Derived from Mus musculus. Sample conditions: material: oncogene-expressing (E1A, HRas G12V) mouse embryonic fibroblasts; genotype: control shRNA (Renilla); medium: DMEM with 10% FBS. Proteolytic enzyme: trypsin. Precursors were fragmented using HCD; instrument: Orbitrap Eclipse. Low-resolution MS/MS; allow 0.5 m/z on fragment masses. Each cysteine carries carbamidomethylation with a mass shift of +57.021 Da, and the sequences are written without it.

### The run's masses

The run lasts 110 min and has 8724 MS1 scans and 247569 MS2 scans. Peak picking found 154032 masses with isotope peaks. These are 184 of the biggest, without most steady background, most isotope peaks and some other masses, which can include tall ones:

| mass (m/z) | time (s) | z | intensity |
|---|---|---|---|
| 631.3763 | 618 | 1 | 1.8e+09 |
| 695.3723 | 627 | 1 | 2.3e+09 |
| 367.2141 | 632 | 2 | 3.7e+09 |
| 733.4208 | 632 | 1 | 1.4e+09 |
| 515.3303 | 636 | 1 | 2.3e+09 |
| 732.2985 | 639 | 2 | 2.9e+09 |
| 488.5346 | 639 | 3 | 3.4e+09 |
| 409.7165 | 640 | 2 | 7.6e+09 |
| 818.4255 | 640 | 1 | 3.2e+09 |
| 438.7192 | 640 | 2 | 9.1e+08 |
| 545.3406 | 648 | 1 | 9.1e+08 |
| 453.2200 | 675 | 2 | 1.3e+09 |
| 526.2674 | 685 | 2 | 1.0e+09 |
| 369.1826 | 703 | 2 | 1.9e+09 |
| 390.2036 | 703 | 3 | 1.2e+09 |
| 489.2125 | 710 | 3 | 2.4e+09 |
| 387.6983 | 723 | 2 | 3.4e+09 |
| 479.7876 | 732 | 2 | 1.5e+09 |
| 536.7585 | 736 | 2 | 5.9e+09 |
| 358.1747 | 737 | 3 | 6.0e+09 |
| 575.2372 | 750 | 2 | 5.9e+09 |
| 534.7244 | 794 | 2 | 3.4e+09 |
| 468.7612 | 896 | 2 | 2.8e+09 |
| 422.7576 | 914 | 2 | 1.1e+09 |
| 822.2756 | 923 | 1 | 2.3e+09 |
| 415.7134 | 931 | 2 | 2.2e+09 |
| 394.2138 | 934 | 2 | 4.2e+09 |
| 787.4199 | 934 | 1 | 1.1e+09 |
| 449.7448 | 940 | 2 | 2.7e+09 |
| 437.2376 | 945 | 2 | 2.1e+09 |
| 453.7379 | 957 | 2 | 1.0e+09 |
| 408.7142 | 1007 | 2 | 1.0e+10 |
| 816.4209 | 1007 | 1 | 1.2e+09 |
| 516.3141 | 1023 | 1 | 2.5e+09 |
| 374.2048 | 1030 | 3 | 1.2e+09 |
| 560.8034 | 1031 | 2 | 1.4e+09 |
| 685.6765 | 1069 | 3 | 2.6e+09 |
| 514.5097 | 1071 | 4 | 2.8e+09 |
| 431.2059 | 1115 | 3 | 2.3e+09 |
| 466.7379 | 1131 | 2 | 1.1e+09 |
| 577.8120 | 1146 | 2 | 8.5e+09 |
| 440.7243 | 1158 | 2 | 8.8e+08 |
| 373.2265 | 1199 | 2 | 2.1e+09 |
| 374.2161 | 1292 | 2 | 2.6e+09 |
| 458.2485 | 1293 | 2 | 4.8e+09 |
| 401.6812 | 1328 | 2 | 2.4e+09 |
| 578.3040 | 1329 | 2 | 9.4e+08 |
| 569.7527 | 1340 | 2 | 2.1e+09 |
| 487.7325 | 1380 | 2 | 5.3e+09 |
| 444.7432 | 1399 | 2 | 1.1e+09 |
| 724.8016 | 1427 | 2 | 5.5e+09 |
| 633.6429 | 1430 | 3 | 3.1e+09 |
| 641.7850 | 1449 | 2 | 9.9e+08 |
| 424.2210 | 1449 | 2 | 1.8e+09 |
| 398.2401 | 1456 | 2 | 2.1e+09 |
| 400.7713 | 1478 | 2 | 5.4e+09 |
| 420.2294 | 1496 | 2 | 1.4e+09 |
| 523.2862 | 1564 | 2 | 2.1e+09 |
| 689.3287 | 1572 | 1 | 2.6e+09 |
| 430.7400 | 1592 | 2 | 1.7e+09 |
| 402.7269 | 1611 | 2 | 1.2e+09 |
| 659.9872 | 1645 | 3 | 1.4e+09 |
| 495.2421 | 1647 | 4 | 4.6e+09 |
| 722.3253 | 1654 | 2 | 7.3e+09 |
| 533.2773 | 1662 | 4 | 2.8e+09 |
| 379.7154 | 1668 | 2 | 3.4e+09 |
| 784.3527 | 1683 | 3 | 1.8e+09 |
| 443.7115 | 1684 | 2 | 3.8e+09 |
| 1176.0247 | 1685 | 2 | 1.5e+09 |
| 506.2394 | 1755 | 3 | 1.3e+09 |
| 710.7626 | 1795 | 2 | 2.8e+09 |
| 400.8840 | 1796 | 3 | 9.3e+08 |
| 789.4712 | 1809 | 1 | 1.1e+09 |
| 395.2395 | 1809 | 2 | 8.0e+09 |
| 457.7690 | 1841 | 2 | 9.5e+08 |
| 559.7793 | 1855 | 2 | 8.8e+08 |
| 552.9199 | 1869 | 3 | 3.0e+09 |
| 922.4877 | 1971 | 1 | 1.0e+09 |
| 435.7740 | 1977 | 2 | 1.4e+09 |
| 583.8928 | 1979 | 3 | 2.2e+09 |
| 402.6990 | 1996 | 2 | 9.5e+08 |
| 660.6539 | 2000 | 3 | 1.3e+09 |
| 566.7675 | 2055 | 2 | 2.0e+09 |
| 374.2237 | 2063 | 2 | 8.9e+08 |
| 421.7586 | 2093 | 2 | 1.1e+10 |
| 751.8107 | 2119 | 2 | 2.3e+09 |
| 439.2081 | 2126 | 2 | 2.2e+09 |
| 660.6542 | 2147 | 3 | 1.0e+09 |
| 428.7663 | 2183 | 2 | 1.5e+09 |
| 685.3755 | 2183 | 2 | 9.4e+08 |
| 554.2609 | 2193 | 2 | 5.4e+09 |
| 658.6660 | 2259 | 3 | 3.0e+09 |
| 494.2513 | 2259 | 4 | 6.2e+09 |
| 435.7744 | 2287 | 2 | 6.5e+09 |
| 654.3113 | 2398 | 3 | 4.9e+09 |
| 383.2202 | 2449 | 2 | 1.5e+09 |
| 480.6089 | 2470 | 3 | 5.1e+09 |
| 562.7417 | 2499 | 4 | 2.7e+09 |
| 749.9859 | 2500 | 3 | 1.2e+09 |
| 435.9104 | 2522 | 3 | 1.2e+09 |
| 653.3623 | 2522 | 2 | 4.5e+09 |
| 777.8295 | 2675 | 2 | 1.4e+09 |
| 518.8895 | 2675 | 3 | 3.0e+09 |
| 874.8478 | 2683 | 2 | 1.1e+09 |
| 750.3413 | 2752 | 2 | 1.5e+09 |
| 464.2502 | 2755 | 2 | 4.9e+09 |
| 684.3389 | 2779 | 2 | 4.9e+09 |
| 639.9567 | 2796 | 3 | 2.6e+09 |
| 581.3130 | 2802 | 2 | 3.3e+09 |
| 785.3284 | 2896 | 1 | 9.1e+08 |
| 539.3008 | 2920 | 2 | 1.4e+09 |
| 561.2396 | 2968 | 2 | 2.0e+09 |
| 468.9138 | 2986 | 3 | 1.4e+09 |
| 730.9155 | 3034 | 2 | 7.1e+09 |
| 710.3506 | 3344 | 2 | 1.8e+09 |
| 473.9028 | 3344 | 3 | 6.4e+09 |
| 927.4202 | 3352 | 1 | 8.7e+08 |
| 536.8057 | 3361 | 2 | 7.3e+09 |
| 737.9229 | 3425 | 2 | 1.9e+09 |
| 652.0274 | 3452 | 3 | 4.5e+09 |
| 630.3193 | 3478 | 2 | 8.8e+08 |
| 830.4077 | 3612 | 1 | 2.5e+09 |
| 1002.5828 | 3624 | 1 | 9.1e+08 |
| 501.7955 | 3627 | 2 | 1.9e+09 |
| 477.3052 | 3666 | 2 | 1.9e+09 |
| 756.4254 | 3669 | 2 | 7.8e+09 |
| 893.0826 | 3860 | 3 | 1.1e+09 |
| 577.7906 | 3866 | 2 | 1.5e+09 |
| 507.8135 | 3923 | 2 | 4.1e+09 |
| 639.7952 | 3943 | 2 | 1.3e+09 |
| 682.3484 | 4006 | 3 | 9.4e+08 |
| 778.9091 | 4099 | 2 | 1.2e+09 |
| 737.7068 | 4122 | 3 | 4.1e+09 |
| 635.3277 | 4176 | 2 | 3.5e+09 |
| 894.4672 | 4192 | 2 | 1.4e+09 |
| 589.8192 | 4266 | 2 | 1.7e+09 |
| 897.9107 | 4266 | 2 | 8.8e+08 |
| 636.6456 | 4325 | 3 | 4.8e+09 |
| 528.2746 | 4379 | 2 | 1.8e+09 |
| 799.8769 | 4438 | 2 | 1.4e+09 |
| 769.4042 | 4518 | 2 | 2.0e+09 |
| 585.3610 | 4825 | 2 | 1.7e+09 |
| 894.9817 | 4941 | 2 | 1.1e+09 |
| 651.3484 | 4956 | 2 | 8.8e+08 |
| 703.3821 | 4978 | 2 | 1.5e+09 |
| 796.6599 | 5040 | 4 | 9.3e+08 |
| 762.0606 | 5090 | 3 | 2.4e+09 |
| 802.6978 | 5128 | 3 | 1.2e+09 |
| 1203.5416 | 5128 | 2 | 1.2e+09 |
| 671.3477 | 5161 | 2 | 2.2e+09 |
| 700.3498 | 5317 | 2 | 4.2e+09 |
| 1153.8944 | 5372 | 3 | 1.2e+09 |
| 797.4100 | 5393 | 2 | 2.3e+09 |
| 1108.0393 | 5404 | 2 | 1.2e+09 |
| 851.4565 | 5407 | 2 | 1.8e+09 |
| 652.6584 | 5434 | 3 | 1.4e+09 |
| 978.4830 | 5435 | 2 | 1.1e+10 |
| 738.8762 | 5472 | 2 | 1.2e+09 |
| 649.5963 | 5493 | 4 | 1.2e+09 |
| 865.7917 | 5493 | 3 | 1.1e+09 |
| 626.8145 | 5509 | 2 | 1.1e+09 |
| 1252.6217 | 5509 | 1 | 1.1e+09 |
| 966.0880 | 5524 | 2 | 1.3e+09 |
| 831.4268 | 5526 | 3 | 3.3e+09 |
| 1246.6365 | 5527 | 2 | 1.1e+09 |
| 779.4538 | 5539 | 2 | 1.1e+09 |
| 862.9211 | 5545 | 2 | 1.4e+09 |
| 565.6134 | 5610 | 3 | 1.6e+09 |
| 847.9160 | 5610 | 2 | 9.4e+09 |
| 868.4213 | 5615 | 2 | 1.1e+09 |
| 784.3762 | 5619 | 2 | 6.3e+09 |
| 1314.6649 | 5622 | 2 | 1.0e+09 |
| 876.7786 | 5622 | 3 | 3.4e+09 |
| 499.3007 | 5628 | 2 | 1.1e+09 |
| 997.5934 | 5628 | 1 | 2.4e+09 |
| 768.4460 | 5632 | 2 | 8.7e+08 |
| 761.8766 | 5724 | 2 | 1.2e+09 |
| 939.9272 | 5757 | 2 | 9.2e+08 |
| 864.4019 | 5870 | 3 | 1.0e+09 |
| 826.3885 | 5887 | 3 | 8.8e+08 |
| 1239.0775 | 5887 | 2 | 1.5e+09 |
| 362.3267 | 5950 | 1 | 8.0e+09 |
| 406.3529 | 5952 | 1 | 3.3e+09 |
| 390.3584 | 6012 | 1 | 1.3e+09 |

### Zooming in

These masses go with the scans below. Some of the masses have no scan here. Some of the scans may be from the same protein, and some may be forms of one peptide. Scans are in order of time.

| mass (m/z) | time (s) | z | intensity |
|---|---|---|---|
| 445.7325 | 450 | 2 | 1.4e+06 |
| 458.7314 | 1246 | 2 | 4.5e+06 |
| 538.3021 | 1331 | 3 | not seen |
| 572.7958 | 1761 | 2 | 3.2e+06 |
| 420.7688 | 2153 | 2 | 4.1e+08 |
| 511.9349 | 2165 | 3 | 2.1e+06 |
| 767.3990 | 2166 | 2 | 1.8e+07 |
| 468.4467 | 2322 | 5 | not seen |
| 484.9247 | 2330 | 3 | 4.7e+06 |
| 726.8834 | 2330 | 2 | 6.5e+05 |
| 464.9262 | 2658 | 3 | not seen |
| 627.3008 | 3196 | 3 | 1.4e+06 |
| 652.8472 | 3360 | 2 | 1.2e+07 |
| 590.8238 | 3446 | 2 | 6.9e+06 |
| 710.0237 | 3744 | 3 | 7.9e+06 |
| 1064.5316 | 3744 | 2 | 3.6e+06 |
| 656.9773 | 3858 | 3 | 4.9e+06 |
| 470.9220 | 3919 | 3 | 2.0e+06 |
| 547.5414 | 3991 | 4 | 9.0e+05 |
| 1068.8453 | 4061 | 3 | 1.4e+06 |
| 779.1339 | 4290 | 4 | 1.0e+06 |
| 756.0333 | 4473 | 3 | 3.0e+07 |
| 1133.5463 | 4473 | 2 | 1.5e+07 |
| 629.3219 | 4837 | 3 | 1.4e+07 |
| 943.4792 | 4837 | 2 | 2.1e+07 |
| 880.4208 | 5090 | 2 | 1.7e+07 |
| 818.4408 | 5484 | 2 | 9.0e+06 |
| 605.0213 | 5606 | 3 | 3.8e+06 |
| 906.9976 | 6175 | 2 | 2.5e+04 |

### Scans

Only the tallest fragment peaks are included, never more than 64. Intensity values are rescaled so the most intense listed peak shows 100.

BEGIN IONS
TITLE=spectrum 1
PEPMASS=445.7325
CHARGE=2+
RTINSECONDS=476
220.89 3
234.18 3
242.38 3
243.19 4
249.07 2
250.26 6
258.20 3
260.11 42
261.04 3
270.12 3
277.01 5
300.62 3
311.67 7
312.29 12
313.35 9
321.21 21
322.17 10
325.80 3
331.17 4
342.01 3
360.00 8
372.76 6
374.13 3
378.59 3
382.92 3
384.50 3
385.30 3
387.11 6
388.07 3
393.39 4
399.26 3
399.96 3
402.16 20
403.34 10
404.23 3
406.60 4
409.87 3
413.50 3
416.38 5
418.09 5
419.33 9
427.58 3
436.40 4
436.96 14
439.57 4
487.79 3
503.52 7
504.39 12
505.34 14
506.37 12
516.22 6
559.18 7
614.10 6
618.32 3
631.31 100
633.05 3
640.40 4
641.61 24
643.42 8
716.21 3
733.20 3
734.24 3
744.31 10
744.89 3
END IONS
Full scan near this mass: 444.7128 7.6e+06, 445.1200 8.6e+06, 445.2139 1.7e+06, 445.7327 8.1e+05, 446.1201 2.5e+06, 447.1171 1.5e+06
Fragment matches: [(260.11, "y2 +LK"), (504.39, "y4 +ED"), (734.24, "y6 +TE"), (258.20, "b2 +RT"), (387.11, "b3 +E"), (516.22, "b4 +E"), (631.31, "b5 +D"), (744.31, "b6 +L"), (436.96, "prec-H2O^2+")]
Interpretation: RTEEDLK
ID confidence: near certain, 99%

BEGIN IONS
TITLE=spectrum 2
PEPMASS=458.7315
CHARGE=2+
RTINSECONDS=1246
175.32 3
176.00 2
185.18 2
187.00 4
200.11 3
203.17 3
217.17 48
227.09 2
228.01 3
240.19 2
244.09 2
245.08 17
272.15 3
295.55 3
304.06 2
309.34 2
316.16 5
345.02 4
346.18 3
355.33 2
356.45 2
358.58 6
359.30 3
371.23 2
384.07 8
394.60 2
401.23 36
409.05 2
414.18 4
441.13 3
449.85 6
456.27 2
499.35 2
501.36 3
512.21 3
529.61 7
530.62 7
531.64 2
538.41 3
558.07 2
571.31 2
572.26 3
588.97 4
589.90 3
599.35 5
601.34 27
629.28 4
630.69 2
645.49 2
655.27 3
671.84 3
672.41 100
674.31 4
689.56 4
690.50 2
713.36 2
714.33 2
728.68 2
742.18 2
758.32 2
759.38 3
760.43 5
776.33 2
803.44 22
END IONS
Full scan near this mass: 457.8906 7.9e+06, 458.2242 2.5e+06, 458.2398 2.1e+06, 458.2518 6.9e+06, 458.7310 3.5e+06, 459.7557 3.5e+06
Fragment matches: [(401.23, "y3 +PER"), (601.34, "y5 +AE"), (672.41, "y6 +A"), (803.44, "y7 +M"), (245.08, "b2 +LM"), (316.16, "b3 +A"), (227.09, "b2-H2O"), (217.17, "a2")]
Interpretation: LMAAEPER
ID confidence: near certain, 99%

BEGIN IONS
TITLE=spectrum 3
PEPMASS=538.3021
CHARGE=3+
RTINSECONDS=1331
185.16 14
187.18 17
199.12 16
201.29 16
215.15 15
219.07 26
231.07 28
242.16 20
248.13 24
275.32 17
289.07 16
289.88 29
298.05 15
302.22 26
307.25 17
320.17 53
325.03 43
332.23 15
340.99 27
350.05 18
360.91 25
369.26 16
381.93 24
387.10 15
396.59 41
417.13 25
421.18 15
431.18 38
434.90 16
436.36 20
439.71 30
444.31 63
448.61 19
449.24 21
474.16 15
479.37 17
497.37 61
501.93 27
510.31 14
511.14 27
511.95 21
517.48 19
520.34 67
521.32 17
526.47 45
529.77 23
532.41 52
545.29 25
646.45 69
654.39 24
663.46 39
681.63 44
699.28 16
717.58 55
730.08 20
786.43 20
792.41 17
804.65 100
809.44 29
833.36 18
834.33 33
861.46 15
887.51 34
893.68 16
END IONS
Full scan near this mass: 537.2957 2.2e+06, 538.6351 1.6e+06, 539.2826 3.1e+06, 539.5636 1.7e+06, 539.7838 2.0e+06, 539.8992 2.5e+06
Fragment matches: [(248.13, "y2 +TK"), (444.31, "y4 +PV"), (545.29, "y5 +T"), (646.45, "y6 +T"), (717.58, "y7 +A"), (804.65, "y8 +S"), (510.31, "y10^2+ +SQ"), (497.37, "b5"), (298.05, "b6^2+ +P"), (681.63, "b7 +S"), (809.44, "b8 +Q"), (449.24, "b9^2+ +S"), (479.37, "b5-H2O"), (663.46, "b7-H2O"), (396.59, "b4 or b8-H2O^2+"), (532.41, "prec-H2O^3+")]
Interpretation: KPGLTPSQSATTPVTK
ID confidence: near certain, 99%

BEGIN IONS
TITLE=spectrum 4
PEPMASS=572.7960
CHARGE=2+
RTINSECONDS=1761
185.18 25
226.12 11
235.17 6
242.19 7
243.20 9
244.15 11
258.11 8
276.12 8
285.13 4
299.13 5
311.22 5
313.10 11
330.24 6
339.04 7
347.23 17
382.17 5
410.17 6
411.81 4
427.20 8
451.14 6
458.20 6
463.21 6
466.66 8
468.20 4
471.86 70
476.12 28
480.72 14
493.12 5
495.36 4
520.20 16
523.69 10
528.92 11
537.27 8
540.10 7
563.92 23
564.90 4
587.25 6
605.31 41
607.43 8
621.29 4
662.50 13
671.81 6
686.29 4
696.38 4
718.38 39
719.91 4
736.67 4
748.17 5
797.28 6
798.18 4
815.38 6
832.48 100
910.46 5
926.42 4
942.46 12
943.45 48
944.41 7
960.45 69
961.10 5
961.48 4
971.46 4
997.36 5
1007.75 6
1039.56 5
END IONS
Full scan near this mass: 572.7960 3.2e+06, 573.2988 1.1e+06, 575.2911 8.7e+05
Fragment matches: [(276.12, "y2 +EK"), (347.23, "y3 +A"), (476.12, "y4 +E"), (605.31, "y5 +E"), (718.38, "y6 +L"), (832.48, "y7 +N"), (960.45, "y8 +Q"), (480.72, "y8^2+"), (537.27, "y9^2+ +L"), (185.18, "b2 +AL"), (313.10, "b3 +Q"), (427.20, "b4 +N"), (258.11, "y2-H2O"), (330.24, "y3-NH3"), (458.20, "y4-H2O"), (587.25, "y5-H2O"), (815.38, "y7-NH3"), (942.46, "y8-H2O"), (943.45, "y8-NH3"), (471.86, "y8-H2O^2+"), (410.17, "b4-NH3"), (285.13, "a3"), (563.92, "prec-H2O^2+"), (944.41, "y8-NH3 isotope")]
Interpretation: ALQNLEEAEK
ID confidence: near certain, 99%

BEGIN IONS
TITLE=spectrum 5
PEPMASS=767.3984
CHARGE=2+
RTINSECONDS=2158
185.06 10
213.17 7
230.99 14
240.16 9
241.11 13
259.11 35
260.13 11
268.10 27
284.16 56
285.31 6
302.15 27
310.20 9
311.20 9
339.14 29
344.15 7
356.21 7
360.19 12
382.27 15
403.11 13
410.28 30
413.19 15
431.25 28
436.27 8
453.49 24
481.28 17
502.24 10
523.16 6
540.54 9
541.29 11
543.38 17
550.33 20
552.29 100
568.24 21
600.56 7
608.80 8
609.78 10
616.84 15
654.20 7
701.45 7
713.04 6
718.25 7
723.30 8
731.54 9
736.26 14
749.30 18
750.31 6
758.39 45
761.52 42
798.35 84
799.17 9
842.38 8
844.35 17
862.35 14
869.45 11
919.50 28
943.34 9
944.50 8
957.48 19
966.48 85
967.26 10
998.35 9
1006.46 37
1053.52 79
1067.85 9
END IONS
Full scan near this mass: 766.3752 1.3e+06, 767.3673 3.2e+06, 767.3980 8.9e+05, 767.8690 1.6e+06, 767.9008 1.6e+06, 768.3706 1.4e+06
Fragment matches: [(701.45, "y6"), (798.35, "y7 +P"), (869.45, "y8 +A"), (966.48, "y9 +P"), (1053.52, "y10 +S"), (268.10, "b3 +PGL"), (339.14, "b4 +A"), (410.28, "b5 +A"), (481.28, "b6 +A"), (568.24, "b7 +S"), (736.26, "b9 +PA"), (259.11, "y2-NH3"), (550.33, "b7-H2O"), (718.25, "b9-H2O"), (240.16, "a3"), (382.27, "a5"), (758.39, "prec-H2O^2+"), (799.17, "y7 isotope")]
Interpretation: PGLAAASPAPPEAQEK
ID confidence: near certain, 99%

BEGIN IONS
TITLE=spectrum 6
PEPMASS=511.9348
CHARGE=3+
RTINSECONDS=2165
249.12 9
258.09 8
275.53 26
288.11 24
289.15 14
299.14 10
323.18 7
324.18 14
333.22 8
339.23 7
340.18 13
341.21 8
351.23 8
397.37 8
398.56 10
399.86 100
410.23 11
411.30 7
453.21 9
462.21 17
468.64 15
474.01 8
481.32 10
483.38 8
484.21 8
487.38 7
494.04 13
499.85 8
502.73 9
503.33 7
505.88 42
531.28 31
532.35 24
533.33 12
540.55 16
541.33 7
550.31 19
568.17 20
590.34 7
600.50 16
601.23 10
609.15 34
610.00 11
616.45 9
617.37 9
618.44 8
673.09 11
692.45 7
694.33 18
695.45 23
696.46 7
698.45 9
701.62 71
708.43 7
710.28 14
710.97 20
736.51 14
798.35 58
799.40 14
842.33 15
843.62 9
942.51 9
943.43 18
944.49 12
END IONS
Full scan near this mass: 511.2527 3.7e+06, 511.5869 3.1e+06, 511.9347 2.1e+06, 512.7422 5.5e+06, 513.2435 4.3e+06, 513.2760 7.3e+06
The same neutral mass as scan 5, in a different charge state and at about the same time. Recurring here: that scan's b4, b5, b6, b7, b9, y6 and y7.
Fragment matches: [(701.62, "y6"), (351.23, "y6^2+"), (798.35, "y7 +P"), (399.86, "y7^2+"), (339.23, "b4"), (410.23, "b5 +A"), (481.32, "b6 +A"), (568.17, "b7 +S"), (333.22, "b8^2+ +P"), (736.51, "b9 +A"), (694.33, "b15^2+"), (258.09, "y2-H2O"), (550.31, "b7-H2O"), (505.88, "prec-H2O^3+"), (799.40, "y7 isotope")]
Interpretation: PGLAAASPAPPEAQEK
ID confidence: very likely, 90%

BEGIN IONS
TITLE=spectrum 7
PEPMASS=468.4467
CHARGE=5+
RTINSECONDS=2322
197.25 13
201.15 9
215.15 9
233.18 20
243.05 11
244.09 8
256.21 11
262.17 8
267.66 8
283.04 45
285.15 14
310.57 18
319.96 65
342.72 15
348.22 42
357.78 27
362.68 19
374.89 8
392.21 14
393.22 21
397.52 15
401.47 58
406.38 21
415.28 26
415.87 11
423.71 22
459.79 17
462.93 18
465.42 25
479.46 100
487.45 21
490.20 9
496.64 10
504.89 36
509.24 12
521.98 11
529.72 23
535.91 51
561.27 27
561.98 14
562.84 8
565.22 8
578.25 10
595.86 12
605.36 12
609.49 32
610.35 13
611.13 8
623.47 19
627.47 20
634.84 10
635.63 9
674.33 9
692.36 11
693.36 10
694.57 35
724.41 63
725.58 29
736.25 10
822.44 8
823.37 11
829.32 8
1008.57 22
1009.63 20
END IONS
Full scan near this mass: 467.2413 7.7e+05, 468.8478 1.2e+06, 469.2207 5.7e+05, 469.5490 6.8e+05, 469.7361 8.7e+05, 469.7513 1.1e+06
Fragment matches: [(262.17, "y2 +DK"), (627.47, "y5 +HEV"), (724.41, "y6 +P"), (1008.57, "y9 +GNL"), (504.89, "y9^2+"), (561.27, "y10^2+ +I"), (374.89, "y10^3+"), (634.84, "y11^2+ +F"), (256.21, "b2 +VR"), (393.22, "b3 +H"), (197.25, "b3^2+"), (605.36, "b5 +PD"), (692.36, "b6 +S"), (829.32, "b7 +H"), (415.28, "b7^2+"), (479.46, "b8^2+ +Q"), (535.91, "b9^2+ +L"), (609.49, "b10^2+ +F"), (694.57, "b12^2+ +IG"), (674.33, "b6-H2O"), (490.20, "y4 or b4"), (725.58, "y6 isotope")]
Interpretation: VRHPDSHQLFIGNLPHEVDK
ID confidence: near certain, 99%

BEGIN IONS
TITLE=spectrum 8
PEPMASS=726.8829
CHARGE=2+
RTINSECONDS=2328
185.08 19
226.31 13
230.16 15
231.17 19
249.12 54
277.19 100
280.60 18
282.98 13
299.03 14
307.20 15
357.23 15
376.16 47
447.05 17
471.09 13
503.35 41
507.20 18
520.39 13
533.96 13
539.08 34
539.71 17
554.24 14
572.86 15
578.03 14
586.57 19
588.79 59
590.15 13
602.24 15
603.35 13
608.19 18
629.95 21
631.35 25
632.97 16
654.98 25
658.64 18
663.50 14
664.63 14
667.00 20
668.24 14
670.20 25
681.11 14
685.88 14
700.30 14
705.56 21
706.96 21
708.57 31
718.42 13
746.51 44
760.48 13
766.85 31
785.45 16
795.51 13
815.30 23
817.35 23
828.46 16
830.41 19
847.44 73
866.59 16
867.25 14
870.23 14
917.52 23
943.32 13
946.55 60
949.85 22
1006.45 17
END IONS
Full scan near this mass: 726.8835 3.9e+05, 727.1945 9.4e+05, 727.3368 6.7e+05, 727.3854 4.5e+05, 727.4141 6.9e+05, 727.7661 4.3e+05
Fragment matches: [(307.20, "y2 +CK"), (503.35, "y4 +PV"), (631.35, "y5 +K"), (746.51, "y6 +D"), (847.44, "y7 +T"), (946.55, "y8 +V"), (588.79, "y10^2+ +VM"), (277.19, "b2 +IY"), (376.16, "b3 +V"), (507.20, "b4 +M"), (830.41, "y7-NH3"), (249.12, "a2")]
Interpretation: IYVMVTDKPVCK
ID confidence: near certain, 99%

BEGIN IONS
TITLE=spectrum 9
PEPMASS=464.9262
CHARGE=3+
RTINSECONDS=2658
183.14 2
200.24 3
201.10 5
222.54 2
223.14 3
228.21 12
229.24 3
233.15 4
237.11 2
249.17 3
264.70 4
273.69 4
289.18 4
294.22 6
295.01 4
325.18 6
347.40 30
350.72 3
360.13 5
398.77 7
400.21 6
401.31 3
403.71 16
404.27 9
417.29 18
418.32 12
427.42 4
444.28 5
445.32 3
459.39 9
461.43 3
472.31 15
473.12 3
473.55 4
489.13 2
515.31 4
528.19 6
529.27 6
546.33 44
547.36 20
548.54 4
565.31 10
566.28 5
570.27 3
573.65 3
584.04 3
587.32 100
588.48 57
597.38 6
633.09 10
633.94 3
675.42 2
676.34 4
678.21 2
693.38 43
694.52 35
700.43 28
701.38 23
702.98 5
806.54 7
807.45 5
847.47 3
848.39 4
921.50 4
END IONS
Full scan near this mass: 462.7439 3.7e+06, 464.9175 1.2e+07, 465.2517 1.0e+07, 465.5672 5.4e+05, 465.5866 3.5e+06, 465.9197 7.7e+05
Fragment matches: [(289.18, "y3 +AAK"), (546.33, "y5 +RT"), (693.38, "y6 +F"), (347.40, "y6^2+"), (700.43, "b6"), (847.47, "b7 +F"), (547.36, "y5 isotope")]
Interpretation: TIIAWDFRTAAK
ID confidence: very likely, 90%
Alternative assignments: TIIAWDFTRAAK (long shot, 5%)
These differ by one swap of neighbours.

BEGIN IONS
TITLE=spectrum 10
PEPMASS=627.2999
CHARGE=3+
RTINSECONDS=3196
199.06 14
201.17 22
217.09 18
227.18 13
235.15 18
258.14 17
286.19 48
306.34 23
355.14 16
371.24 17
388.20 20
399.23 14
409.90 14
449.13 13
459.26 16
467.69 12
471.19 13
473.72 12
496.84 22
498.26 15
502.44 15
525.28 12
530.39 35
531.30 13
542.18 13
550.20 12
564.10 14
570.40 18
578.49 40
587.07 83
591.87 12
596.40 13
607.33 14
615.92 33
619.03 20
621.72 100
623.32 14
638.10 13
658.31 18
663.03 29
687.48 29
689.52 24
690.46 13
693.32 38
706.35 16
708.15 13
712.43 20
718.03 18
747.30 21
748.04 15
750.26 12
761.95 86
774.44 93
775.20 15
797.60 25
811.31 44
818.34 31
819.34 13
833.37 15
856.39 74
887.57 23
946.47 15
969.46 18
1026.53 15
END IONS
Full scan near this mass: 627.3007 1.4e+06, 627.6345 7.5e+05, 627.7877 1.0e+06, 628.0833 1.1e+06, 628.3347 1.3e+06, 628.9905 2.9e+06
Fragment matches: [(388.20, "y3 +LQK"), (459.26, "y4 +A"), (530.39, "y5 +A"), (658.31, "y6 +Q"), (818.34, "y7 +C"), (409.90, "y7^2+"), (946.47, "y8 +Q"), (473.72, "y8^2+"), (587.07, "y10^2+ +PE"), (306.34, "b3 +SAF"), (607.33, "b6 +SVD"), (708.15, "b7 +T"), (467.69, "b9^2+ +PE"), (258.14, "y2-NH3"), (371.24, "y3-NH3"), (621.72, "prec-H2O^3+"), (531.30, "y5 isotope"), (819.34, "y7 isotope")]
Interpretation: SAFSVDTPEQCQAALQK
ID confidence: near certain, 99%

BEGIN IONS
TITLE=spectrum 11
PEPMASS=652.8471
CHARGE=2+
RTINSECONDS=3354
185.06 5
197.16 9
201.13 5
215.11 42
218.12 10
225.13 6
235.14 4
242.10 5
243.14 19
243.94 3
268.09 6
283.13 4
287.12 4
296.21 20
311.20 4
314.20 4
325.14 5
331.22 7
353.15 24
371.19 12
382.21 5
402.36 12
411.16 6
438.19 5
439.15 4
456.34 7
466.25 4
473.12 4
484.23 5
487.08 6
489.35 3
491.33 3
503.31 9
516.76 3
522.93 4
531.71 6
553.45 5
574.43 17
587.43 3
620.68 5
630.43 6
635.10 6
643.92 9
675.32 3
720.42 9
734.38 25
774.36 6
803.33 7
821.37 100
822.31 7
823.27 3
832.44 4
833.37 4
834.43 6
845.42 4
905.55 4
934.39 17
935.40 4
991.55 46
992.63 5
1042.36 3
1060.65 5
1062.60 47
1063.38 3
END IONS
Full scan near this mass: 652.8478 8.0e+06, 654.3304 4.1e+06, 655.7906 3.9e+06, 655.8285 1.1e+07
Fragment matches: [(218.12, "y2 +AK"), (331.22, "y3 +I"), (402.36, "y4 +A"), (503.31, "y5 +T"), (574.43, "y6 +A"), (734.38, "y7 +C"), (821.37, "y8 +S"), (411.16, "y8^2+"), (934.39, "y9 +L"), (991.55, "y10 +G"), (1062.60, "y11 +A"), (243.14, "b2 +EL"), (371.19, "b4 +AG"), (484.23, "b5 +L"), (201.13, "y2-NH3"), (803.33, "y8-H2O"), (225.13, "b2-H2O"), (296.21, "b3-H2O"), (353.15, "b4-H2O"), (466.25, "b5-H2O"), (215.11, "a2"), (456.34, "a5"), (774.36, "a8"), (643.92, "prec-H2O^2+"), (822.31, "y8 isotope"), (935.40, "y9 isotope"), (992.63, "y10 isotope")]
Interpretation: ELAGLSCATAIAK
ID confidence: near certain, 99%

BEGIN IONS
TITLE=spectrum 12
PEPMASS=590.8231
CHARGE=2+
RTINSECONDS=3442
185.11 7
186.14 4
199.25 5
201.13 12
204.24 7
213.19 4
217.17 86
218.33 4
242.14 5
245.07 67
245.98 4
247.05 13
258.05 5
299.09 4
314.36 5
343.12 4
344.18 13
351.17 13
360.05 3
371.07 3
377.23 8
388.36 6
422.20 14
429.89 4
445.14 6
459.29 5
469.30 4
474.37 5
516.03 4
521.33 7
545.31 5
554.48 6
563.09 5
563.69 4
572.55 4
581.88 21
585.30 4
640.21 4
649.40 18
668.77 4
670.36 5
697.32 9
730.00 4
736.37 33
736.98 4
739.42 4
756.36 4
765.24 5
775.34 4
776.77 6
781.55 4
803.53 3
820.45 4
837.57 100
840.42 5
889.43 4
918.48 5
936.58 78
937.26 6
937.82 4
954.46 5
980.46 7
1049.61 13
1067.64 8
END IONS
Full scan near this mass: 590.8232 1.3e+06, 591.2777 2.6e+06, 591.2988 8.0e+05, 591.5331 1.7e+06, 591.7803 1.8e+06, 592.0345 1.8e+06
Fragment matches: [(204.24, "y2 +GK"), (351.17, "y3 +F"), (422.20, "y4 +A"), (521.33, "y5 +V"), (649.40, "y7 +GA"), (736.37, "y8 +S"), (837.57, "y9 +T"), (936.58, "y10 +V"), (1049.61, "y11 +L"), (245.07, "b2 +ML"), (344.18, "b3 +V"), (820.45, "y9-NH3"), (918.48, "y10-H2O"), (217.17, "a2"), (581.88, "prec-H2O^2+")]
Interpretation: MLVTSGAVAFGK
ID confidence: near certain, 99%

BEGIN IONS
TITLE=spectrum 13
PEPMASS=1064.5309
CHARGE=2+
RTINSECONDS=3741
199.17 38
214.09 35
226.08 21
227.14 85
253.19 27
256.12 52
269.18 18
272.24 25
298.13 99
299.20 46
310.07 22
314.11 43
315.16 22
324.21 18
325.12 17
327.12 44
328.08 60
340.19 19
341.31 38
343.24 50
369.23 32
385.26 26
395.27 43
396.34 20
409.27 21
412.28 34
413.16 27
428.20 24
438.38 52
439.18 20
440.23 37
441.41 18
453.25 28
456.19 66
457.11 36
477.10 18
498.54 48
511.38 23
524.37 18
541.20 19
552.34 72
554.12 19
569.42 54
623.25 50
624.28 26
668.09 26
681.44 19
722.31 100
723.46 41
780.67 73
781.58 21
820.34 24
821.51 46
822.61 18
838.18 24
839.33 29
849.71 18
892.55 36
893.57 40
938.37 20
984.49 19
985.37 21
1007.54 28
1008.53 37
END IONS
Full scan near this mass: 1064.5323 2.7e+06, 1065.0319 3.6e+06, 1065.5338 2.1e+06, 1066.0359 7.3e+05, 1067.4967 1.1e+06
Fragment matches: [(310.07, "y2 +YK"), (438.38, "y3 +Q"), (552.34, "y4 +N"), (623.25, "y5 +A"), (722.31, "y6 +V"), (821.51, "y7 +V"), (892.55, "y8 +A"), (1007.54, "y9 +D"), (780.67, "y14^2+"), (227.14, "b2 +LL"), (298.13, "b3 +A"), (369.23, "b4 +A"), (440.23, "b5 +A"), (569.42, "b6 +E"), (199.17, "a2"), (624.28, "y5 isotope"), (723.46, "y6 isotope"), (822.61, "y7 isotope")]
Interpretation: LLAAAEPDDPQDAVVANQYK
ID confidence: near certain, 99%

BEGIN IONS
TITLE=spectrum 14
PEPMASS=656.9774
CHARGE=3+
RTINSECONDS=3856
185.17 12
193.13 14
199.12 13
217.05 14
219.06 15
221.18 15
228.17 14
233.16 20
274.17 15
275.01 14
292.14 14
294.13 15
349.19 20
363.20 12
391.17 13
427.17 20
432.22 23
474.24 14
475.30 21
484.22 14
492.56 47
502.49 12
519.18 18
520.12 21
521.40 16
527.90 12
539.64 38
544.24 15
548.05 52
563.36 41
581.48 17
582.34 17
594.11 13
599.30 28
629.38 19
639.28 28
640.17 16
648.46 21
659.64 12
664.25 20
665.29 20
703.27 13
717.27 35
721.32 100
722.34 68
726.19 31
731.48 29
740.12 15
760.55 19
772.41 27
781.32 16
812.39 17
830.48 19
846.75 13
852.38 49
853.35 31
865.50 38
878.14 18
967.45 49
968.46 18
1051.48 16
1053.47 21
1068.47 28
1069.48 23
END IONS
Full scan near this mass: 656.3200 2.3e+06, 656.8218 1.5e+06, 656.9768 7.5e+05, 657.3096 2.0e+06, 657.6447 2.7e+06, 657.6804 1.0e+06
Fragment matches: [(432.22, "y3 +QER"), (563.36, "y4 +M"), (664.25, "y5 +T"), (721.32, "y6 +G"), (852.38, "y7 +M"), (967.45, "y8 +D"), (484.22, "y8^2+"), (1068.47, "y9 +T"), (726.19, "y13^2+"), (228.17, "b3 +AVG"), (391.17, "b4 +Y"), (519.18, "b5 +Q"), (717.27, "b7 +PT"), (830.48, "b8 +L"), (599.30, "b6-NH3"), (812.39, "b8-H2O"), (760.55, "b15-H2O^2+"), (363.20, "a4"), (853.35, "y7 isotope"), (968.46, "y8 isotope"), (1069.48, "y9 isotope")]
Interpretation: AVGYQPTLATDMGTMQER
ID confidence: near certain, 99%

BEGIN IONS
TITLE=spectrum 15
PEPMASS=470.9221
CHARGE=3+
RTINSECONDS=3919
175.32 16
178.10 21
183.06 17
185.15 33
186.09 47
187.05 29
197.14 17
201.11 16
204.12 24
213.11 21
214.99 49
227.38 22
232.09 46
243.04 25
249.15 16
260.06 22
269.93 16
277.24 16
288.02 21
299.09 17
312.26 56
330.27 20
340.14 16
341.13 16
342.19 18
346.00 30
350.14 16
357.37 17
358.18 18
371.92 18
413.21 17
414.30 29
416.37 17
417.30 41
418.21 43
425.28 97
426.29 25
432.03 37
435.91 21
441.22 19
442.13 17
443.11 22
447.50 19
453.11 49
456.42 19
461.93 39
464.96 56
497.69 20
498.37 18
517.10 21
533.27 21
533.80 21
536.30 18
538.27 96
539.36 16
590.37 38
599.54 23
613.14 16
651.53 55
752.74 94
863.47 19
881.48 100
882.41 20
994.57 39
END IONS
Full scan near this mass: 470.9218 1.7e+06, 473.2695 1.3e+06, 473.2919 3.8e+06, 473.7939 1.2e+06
Fragment matches: [(175.32, "y1 +R"), (312.26, "y2 +H"), (425.28, "y3 +I"), (538.27, "y4 +L"), (269.93, "y4^2+"), (651.53, "y5 +L"), (752.74, "y6 +T"), (881.48, "y7 +E"), (441.22, "y7^2+"), (994.57, "y8 +L"), (497.69, "y8^2+"), (533.27, "y9^2+ +A"), (590.37, "y10^2+ +N"), (447.50, "y11^3+ +C"), (232.09, "b2 +AC"), (346.00, "b3 +N"), (417.30, "b4 +A"), (330.27, "b6^2+ +LE"), (371.92, "b7-H2O^2+"), (204.12, "a2"), (464.96, "prec-H2O^3+"), (426.29, "y3 isotope"), (539.36, "y4 isotope"), (882.41, "y7 isotope")]
Interpretation: ACNALETLLIHR
ID confidence: near certain, 99%

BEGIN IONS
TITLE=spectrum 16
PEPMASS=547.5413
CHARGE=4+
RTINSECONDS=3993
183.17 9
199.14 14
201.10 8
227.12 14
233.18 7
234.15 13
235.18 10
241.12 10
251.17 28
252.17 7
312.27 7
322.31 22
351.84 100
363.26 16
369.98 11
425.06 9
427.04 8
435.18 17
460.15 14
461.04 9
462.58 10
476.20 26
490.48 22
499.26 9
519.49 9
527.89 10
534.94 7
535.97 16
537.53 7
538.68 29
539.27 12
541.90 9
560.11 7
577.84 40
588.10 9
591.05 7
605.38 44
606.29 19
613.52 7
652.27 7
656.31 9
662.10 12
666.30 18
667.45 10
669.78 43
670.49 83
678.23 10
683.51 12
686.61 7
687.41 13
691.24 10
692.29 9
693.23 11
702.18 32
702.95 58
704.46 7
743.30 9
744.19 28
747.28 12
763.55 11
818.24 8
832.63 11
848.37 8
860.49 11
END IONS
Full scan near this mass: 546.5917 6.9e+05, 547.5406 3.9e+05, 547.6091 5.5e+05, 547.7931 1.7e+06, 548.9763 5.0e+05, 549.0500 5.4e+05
Fragment matches: [(363.26, "y3 +SEK"), (476.20, "y4 +I"), (702.18, "y6 +PE"), (351.84, "y6^2+"), (763.55, "y13^2+"), (251.17, "b2 +LH"), (322.31, "b3 +A"), (435.18, "b4 +I"), (669.78, "b12^2+"), (743.30, "b13^2+ +F"), (233.18, "b2-H2O"), (605.38, "y5 or b11^2+")]
Interpretation: LHAIINPAHEIEFPEISEK
ID confidence: near certain, 99%

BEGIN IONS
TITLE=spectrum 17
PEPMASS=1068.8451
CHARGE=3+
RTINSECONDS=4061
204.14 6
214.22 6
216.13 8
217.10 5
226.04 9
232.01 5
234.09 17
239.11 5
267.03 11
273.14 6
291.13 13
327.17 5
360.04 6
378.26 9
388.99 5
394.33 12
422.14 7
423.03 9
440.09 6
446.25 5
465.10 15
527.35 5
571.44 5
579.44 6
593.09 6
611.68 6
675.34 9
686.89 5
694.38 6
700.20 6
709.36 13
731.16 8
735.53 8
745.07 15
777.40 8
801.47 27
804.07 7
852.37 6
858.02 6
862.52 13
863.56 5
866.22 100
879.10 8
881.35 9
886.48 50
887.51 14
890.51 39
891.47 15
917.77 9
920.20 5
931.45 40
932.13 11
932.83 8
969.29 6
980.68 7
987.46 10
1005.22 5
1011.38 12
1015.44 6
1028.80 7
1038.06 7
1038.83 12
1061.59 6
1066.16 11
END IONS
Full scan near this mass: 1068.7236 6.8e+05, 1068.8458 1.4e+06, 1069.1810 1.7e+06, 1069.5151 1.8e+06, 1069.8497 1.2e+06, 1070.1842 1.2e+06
Fragment matches: [(234.09, "y2 +SQ"), (291.13, "y3 +G"), (378.26, "y4 +S"), (465.10, "y5 +S"), (675.34, "y7 +PI"), (886.48, "y10 +PGG"), (987.46, "y11 +T"), (777.40, "b7"), (890.51, "b8 +L"), (709.36, "b13^2+"), (745.07, "b14^2+ +A"), (801.47, "b15^2+ +L"), (866.22, "b16^2+ +E"), (931.45, "b17^2+ +M"), (1066.16, "b20^2+ +PN(deam)G"), (273.14, "y3-H2O"), (226.04, "b2-H2O"), (862.52, "a8"), (216.13, "a2 or y2-H2O"), (887.51, "y10 isotope"), (891.47, "b8 isotope")]
Interpretation: RSPEHLGLPQSQSALEMPN(deam)GSTPGGPISSGSQ
ID confidence: very likely, 90%

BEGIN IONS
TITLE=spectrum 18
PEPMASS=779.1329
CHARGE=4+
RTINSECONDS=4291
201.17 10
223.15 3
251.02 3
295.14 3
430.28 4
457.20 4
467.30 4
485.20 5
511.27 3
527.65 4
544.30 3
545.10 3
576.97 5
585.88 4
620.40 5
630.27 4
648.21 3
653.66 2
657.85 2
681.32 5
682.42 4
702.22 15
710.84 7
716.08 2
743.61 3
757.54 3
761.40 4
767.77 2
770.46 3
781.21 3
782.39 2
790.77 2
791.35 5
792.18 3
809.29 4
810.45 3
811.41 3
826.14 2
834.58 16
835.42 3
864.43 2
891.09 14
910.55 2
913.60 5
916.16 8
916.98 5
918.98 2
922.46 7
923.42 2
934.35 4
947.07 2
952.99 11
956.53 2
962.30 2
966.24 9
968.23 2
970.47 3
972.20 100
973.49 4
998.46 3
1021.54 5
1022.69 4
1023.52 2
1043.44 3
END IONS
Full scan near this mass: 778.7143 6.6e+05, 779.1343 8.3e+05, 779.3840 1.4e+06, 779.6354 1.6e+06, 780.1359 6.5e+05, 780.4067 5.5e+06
Fragment matches: [(430.28, "y3 +PWK"), (544.30, "y4 +N"), (681.32, "y5 +H"), (809.29, "y6 +Q"), (922.46, "y7 +L"), (1021.54, "y8 +V"), (834.58, "y15^2+"), (916.16, "y16^2+ +Y"), (891.09, "y24^3+"), (952.99, "y26^3+ +GE"), (201.17, "b2 +SL"), (956.53, "b10"), (966.24, "y27-NH3^3+ or y27-H2O^3+"), (972.20, "y17^2+ or y27^3+"), (810.45, "y6 isotope"), (923.42, "y7 isotope")]
Interpretation: SLGGEGDRPSLTLYSCGGEGVVLQHNPWK
ID confidence: near certain, 99%

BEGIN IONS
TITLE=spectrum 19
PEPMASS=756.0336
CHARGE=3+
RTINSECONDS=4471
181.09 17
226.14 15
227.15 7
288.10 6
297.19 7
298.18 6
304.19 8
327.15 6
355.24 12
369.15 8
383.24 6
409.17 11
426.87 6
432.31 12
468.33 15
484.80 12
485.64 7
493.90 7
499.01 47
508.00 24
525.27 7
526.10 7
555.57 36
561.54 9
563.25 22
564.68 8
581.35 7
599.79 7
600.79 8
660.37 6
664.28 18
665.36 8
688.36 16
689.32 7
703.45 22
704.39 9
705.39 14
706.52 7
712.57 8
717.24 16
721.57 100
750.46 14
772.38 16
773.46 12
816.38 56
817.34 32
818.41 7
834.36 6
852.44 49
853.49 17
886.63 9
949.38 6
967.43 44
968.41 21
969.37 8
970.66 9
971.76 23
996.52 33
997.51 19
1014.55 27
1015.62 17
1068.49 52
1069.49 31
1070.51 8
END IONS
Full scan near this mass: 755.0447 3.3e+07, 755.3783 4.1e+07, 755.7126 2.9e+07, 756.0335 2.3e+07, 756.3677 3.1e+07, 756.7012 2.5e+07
Against scan 14, this peptide measures about 297.17 Da heavier. The peaks in common include that scan's y3, y4, y5, y7, y8 and y9. Moved by the same mass: that scan's b3 to 525.27 (b6 here), b4 to 688.36 (b7 here), b5 to 816.38 (b8 here), b7 to 1014.55 (b10 here).
Fragment matches: [(304.19, "y2 +ER"), (432.31, "y3 +Q"), (563.25, "y4 +M"), (664.28, "y5 +T"), (852.44, "y7 +MG"), (426.87, "y7^2+"), (967.43, "y8 +D"), (1068.49, "y9 +T"), (369.15, "b4"), (468.33, "b5 +V"), (525.27, "b6 +G"), (688.36, "b7 +Y"), (816.38, "b8 +Q"), (1014.55, "b10 +PT"), (508.00, "b10^2+"), (564.68, "b11^2+ +L"), (599.79, "b12^2+ +A"), (834.36, "y7-H2O"), (996.52, "b10-H2O"), (499.01, "b10-H2O^2+"), (555.57, "b11-H2O^2+"), (660.37, "a7"), (665.36, "y5 isotope"), (689.32, "b7 isotope"), (817.34, "b8 isotope"), (853.49, "y7 isotope"), (968.41, "y8 isotope"), (997.51, "b10-H2O isotope"), (1015.62, "b10 isotope"), (1069.49, "y9 isotope")]
Interpretation: IPSAVGYQPTLATDMGTMQER
ID confidence: near certain, 99%

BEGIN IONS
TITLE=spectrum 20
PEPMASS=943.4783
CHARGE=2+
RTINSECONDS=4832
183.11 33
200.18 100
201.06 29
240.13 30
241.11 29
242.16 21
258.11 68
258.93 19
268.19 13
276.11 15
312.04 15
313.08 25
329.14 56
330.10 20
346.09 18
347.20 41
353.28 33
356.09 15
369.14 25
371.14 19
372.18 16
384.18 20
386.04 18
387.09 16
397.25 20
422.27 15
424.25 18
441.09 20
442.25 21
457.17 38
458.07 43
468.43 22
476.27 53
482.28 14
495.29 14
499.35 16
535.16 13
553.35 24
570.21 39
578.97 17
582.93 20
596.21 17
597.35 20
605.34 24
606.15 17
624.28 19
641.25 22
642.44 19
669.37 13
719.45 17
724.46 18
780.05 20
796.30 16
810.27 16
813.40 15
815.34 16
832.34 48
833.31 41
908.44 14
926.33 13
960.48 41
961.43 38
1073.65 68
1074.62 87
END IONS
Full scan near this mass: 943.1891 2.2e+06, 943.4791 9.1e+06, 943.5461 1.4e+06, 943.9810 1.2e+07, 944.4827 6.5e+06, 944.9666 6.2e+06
Relative to scan 4, the neutral mass is about 741.36 Da heavier. Recurring here: that scan's y2, y3, y4, y5, y7 and y8. Moved by the same mass: that scan's b2 to 926.33 (b9 here).
Fragment matches: [(276.11, "y2 +EK"), (347.20, "y3 +A"), (476.27, "y4 +E"), (605.34, "y5 +E"), (832.34, "y7 +NL"), (960.48, "y8 +Q"), (1073.65, "y9 +L"), (200.18, "b2 +AQ"), (329.14, "b3 +E"), (457.17, "b4 +Q"), (570.21, "b5 +L"), (641.25, "b6 +A"), (813.40, "b8 +TA"), (926.33, "b9 +L"), (815.34, "y7-NH3"), (183.11, "b2-NH3"), (312.04, "b3-NH3"), (553.35, "b5-NH3"), (624.28, "b6-NH3"), (724.46, "b7-H2O"), (796.30, "b8-NH3"), (908.44, "b9-H2O or y16^2+")]
Interpretation: AQEQLATALQNLEEAEK
ID confidence: near certain, 99%

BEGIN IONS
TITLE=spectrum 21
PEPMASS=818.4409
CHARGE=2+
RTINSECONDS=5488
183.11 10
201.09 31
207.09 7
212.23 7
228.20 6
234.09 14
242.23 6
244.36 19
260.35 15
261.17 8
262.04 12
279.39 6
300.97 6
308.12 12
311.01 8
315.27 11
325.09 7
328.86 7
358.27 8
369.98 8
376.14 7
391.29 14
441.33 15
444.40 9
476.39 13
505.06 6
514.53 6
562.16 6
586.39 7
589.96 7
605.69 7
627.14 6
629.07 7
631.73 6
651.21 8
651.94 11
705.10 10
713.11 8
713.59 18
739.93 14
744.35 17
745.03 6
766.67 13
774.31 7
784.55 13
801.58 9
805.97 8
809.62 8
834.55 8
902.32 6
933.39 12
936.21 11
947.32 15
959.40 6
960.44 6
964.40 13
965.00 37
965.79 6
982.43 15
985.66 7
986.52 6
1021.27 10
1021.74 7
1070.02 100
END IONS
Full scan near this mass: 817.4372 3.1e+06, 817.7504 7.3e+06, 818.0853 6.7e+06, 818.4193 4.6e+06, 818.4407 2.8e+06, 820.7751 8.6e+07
Fragment matches: nothing assigned
Interpretation: none found

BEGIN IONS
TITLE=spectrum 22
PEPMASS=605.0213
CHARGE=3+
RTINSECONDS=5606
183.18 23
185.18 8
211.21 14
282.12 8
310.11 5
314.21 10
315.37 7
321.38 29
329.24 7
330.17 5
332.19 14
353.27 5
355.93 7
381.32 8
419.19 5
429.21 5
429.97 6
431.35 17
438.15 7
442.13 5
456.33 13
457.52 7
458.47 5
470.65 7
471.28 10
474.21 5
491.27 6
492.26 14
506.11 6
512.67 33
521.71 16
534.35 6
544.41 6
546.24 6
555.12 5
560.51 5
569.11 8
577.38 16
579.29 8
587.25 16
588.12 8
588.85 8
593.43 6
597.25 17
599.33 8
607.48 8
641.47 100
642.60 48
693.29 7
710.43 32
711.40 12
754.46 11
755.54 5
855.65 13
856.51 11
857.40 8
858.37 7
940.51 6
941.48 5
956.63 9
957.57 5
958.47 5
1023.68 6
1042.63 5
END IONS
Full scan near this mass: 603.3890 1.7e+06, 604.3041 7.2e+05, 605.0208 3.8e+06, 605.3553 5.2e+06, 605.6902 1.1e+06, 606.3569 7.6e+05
Fragment matches: [(332.19, "y3 +QGK"), (431.35, "y4 +V"), (544.41, "y5 +I"), (641.47, "y6 +P"), (321.38, "y6^2+"), (754.46, "y7 +L"), (855.65, "y8 +T"), (956.63, "y9 +T"), (211.21, "b2 +PI"), (282.12, "b3 +A"), (381.32, "b4 +V"), (597.25, "b6 +SE"), (710.43, "b7 +L"), (587.25, "b11^2+"), (314.21, "y3-H2O"), (579.29, "b6-H2O"), (183.18, "a2"), (353.27, "a4"), (642.60, "y6 isotope"), (711.40, "b7 isotope"), (755.54, "y7 isotope"), (957.57, "y9 isotope")]
Interpretation: PIAVSELFTTLPIVQGK
ID confidence: near certain, 99%

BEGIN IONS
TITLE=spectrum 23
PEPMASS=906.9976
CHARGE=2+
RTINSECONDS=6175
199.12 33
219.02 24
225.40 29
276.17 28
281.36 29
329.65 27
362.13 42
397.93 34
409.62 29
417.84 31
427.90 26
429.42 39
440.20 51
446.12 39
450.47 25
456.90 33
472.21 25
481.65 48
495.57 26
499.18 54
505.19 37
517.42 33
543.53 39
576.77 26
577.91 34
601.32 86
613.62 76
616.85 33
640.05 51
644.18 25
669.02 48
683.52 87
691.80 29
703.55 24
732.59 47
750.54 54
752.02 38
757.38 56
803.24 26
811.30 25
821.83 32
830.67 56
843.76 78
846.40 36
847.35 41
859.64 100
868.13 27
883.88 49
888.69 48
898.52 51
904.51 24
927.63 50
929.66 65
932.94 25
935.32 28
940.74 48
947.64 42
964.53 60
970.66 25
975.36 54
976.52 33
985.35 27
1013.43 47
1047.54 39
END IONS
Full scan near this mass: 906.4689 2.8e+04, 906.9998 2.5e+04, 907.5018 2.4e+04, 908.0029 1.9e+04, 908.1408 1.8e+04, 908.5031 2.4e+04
Fragment matches: nothing assigned
Interpretation: no peptide assigned

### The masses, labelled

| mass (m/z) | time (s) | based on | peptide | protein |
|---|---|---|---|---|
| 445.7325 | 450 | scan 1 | RTEEDLK | Tsg101 (or a close relative) |
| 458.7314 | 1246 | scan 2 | LMAAEPER | Hgh1 |
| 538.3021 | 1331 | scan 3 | KPGLTPSQSATTPVTK | Cttnbp2nl |
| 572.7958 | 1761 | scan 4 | ALQNLEEAEK | Tpm4 |
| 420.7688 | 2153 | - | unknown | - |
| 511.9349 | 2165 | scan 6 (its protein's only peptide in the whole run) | PGLAAASPAPPEAQEK | Cox17 (rests on one peptide) |
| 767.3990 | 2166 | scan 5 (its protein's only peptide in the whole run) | PGLAAASPAPPEAQEK | Cox17 (rests on one peptide) |
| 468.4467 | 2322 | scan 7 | VRHPDSHQLFIGNLPHEVDK | G3bp1 |
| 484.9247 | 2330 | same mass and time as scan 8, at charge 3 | IYVMVTDKPVCK | Tes |
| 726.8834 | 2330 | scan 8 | IYVMVTDKPVCK | Tes |
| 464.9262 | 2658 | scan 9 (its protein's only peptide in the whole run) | TIIAWDFRTAAK | Wdr25 (rests on one peptide) |
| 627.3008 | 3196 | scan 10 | SAFSVDTPEQCQAALQK | Gemin5 |
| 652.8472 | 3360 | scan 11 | ELAGLSCATAIAK | Naxe |
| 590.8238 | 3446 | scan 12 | MLVTSGAVAFGK | Aldh18a1 |
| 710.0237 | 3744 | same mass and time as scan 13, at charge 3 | LLAAAEPDDPQDAVVANQYK | Ube2k |
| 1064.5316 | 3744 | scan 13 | LLAAAEPDDPQDAVVANQYK | Ube2k |
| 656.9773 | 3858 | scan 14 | AVGYQPTLATDMGTMQER | Atp5f1b |
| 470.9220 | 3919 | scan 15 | ACNALETLLIHR | Aldh18a1 |
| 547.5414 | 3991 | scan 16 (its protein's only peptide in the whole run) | LHAIINPAHEIEFPEISEK | Ttk (rests on one peptide) |
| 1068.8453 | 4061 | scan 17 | RSPEHLGLPQSQSALEMPN(deam)GSTPGGPISSGSQ | Ppp6r1 |
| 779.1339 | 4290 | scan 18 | SLGGEGDRPSLTLYSCGGEGVVLQHNPWK | Gemin5 |
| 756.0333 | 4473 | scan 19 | IPSAVGYQPTLATDMGTMQER | Atp5f1b |
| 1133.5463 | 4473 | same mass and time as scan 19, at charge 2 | IPSAVGYQPTLATDMGTMQER | Atp5f1b |
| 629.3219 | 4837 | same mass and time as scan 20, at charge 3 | AQEQLATALQNLEEAEK | Tpm4 |
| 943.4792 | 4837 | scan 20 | AQEQLATALQNLEEAEK | Tpm4 |
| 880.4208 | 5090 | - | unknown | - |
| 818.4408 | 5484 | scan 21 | unknown | - |
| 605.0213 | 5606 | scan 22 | PIAVSELFTTLPIVQGK | Rpp30 |
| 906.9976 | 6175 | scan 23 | unknown | - |

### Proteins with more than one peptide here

- Scans 4 and 20: 2 peptides of Tropomyosin alpha-4 chain (Tpm4, Q6IRU2). These scans cover residues 66-82 of its 248 residues.
- Scans 10 and 18: 2 peptides of Gem-associated protein 5 (Gemin5, Q8BX17). These scans cover residues 486-514 and 1166-1182 of its 1502 residues.
- Scans 12 and 15: 2 peptides of Delta-1-pyrroline-5-carboxylate synthase (Aldh18a1, Q9Z110). These scans cover residues 113-124 and 611-622 of its 795 residues.
- Scans 14 and 19: 2 peptides of ATP synthase F(1) complex catalytic subunit beta, mitochondrial (Atp5f1b, P56480). These scans cover residues 325-345 of its 529 residues.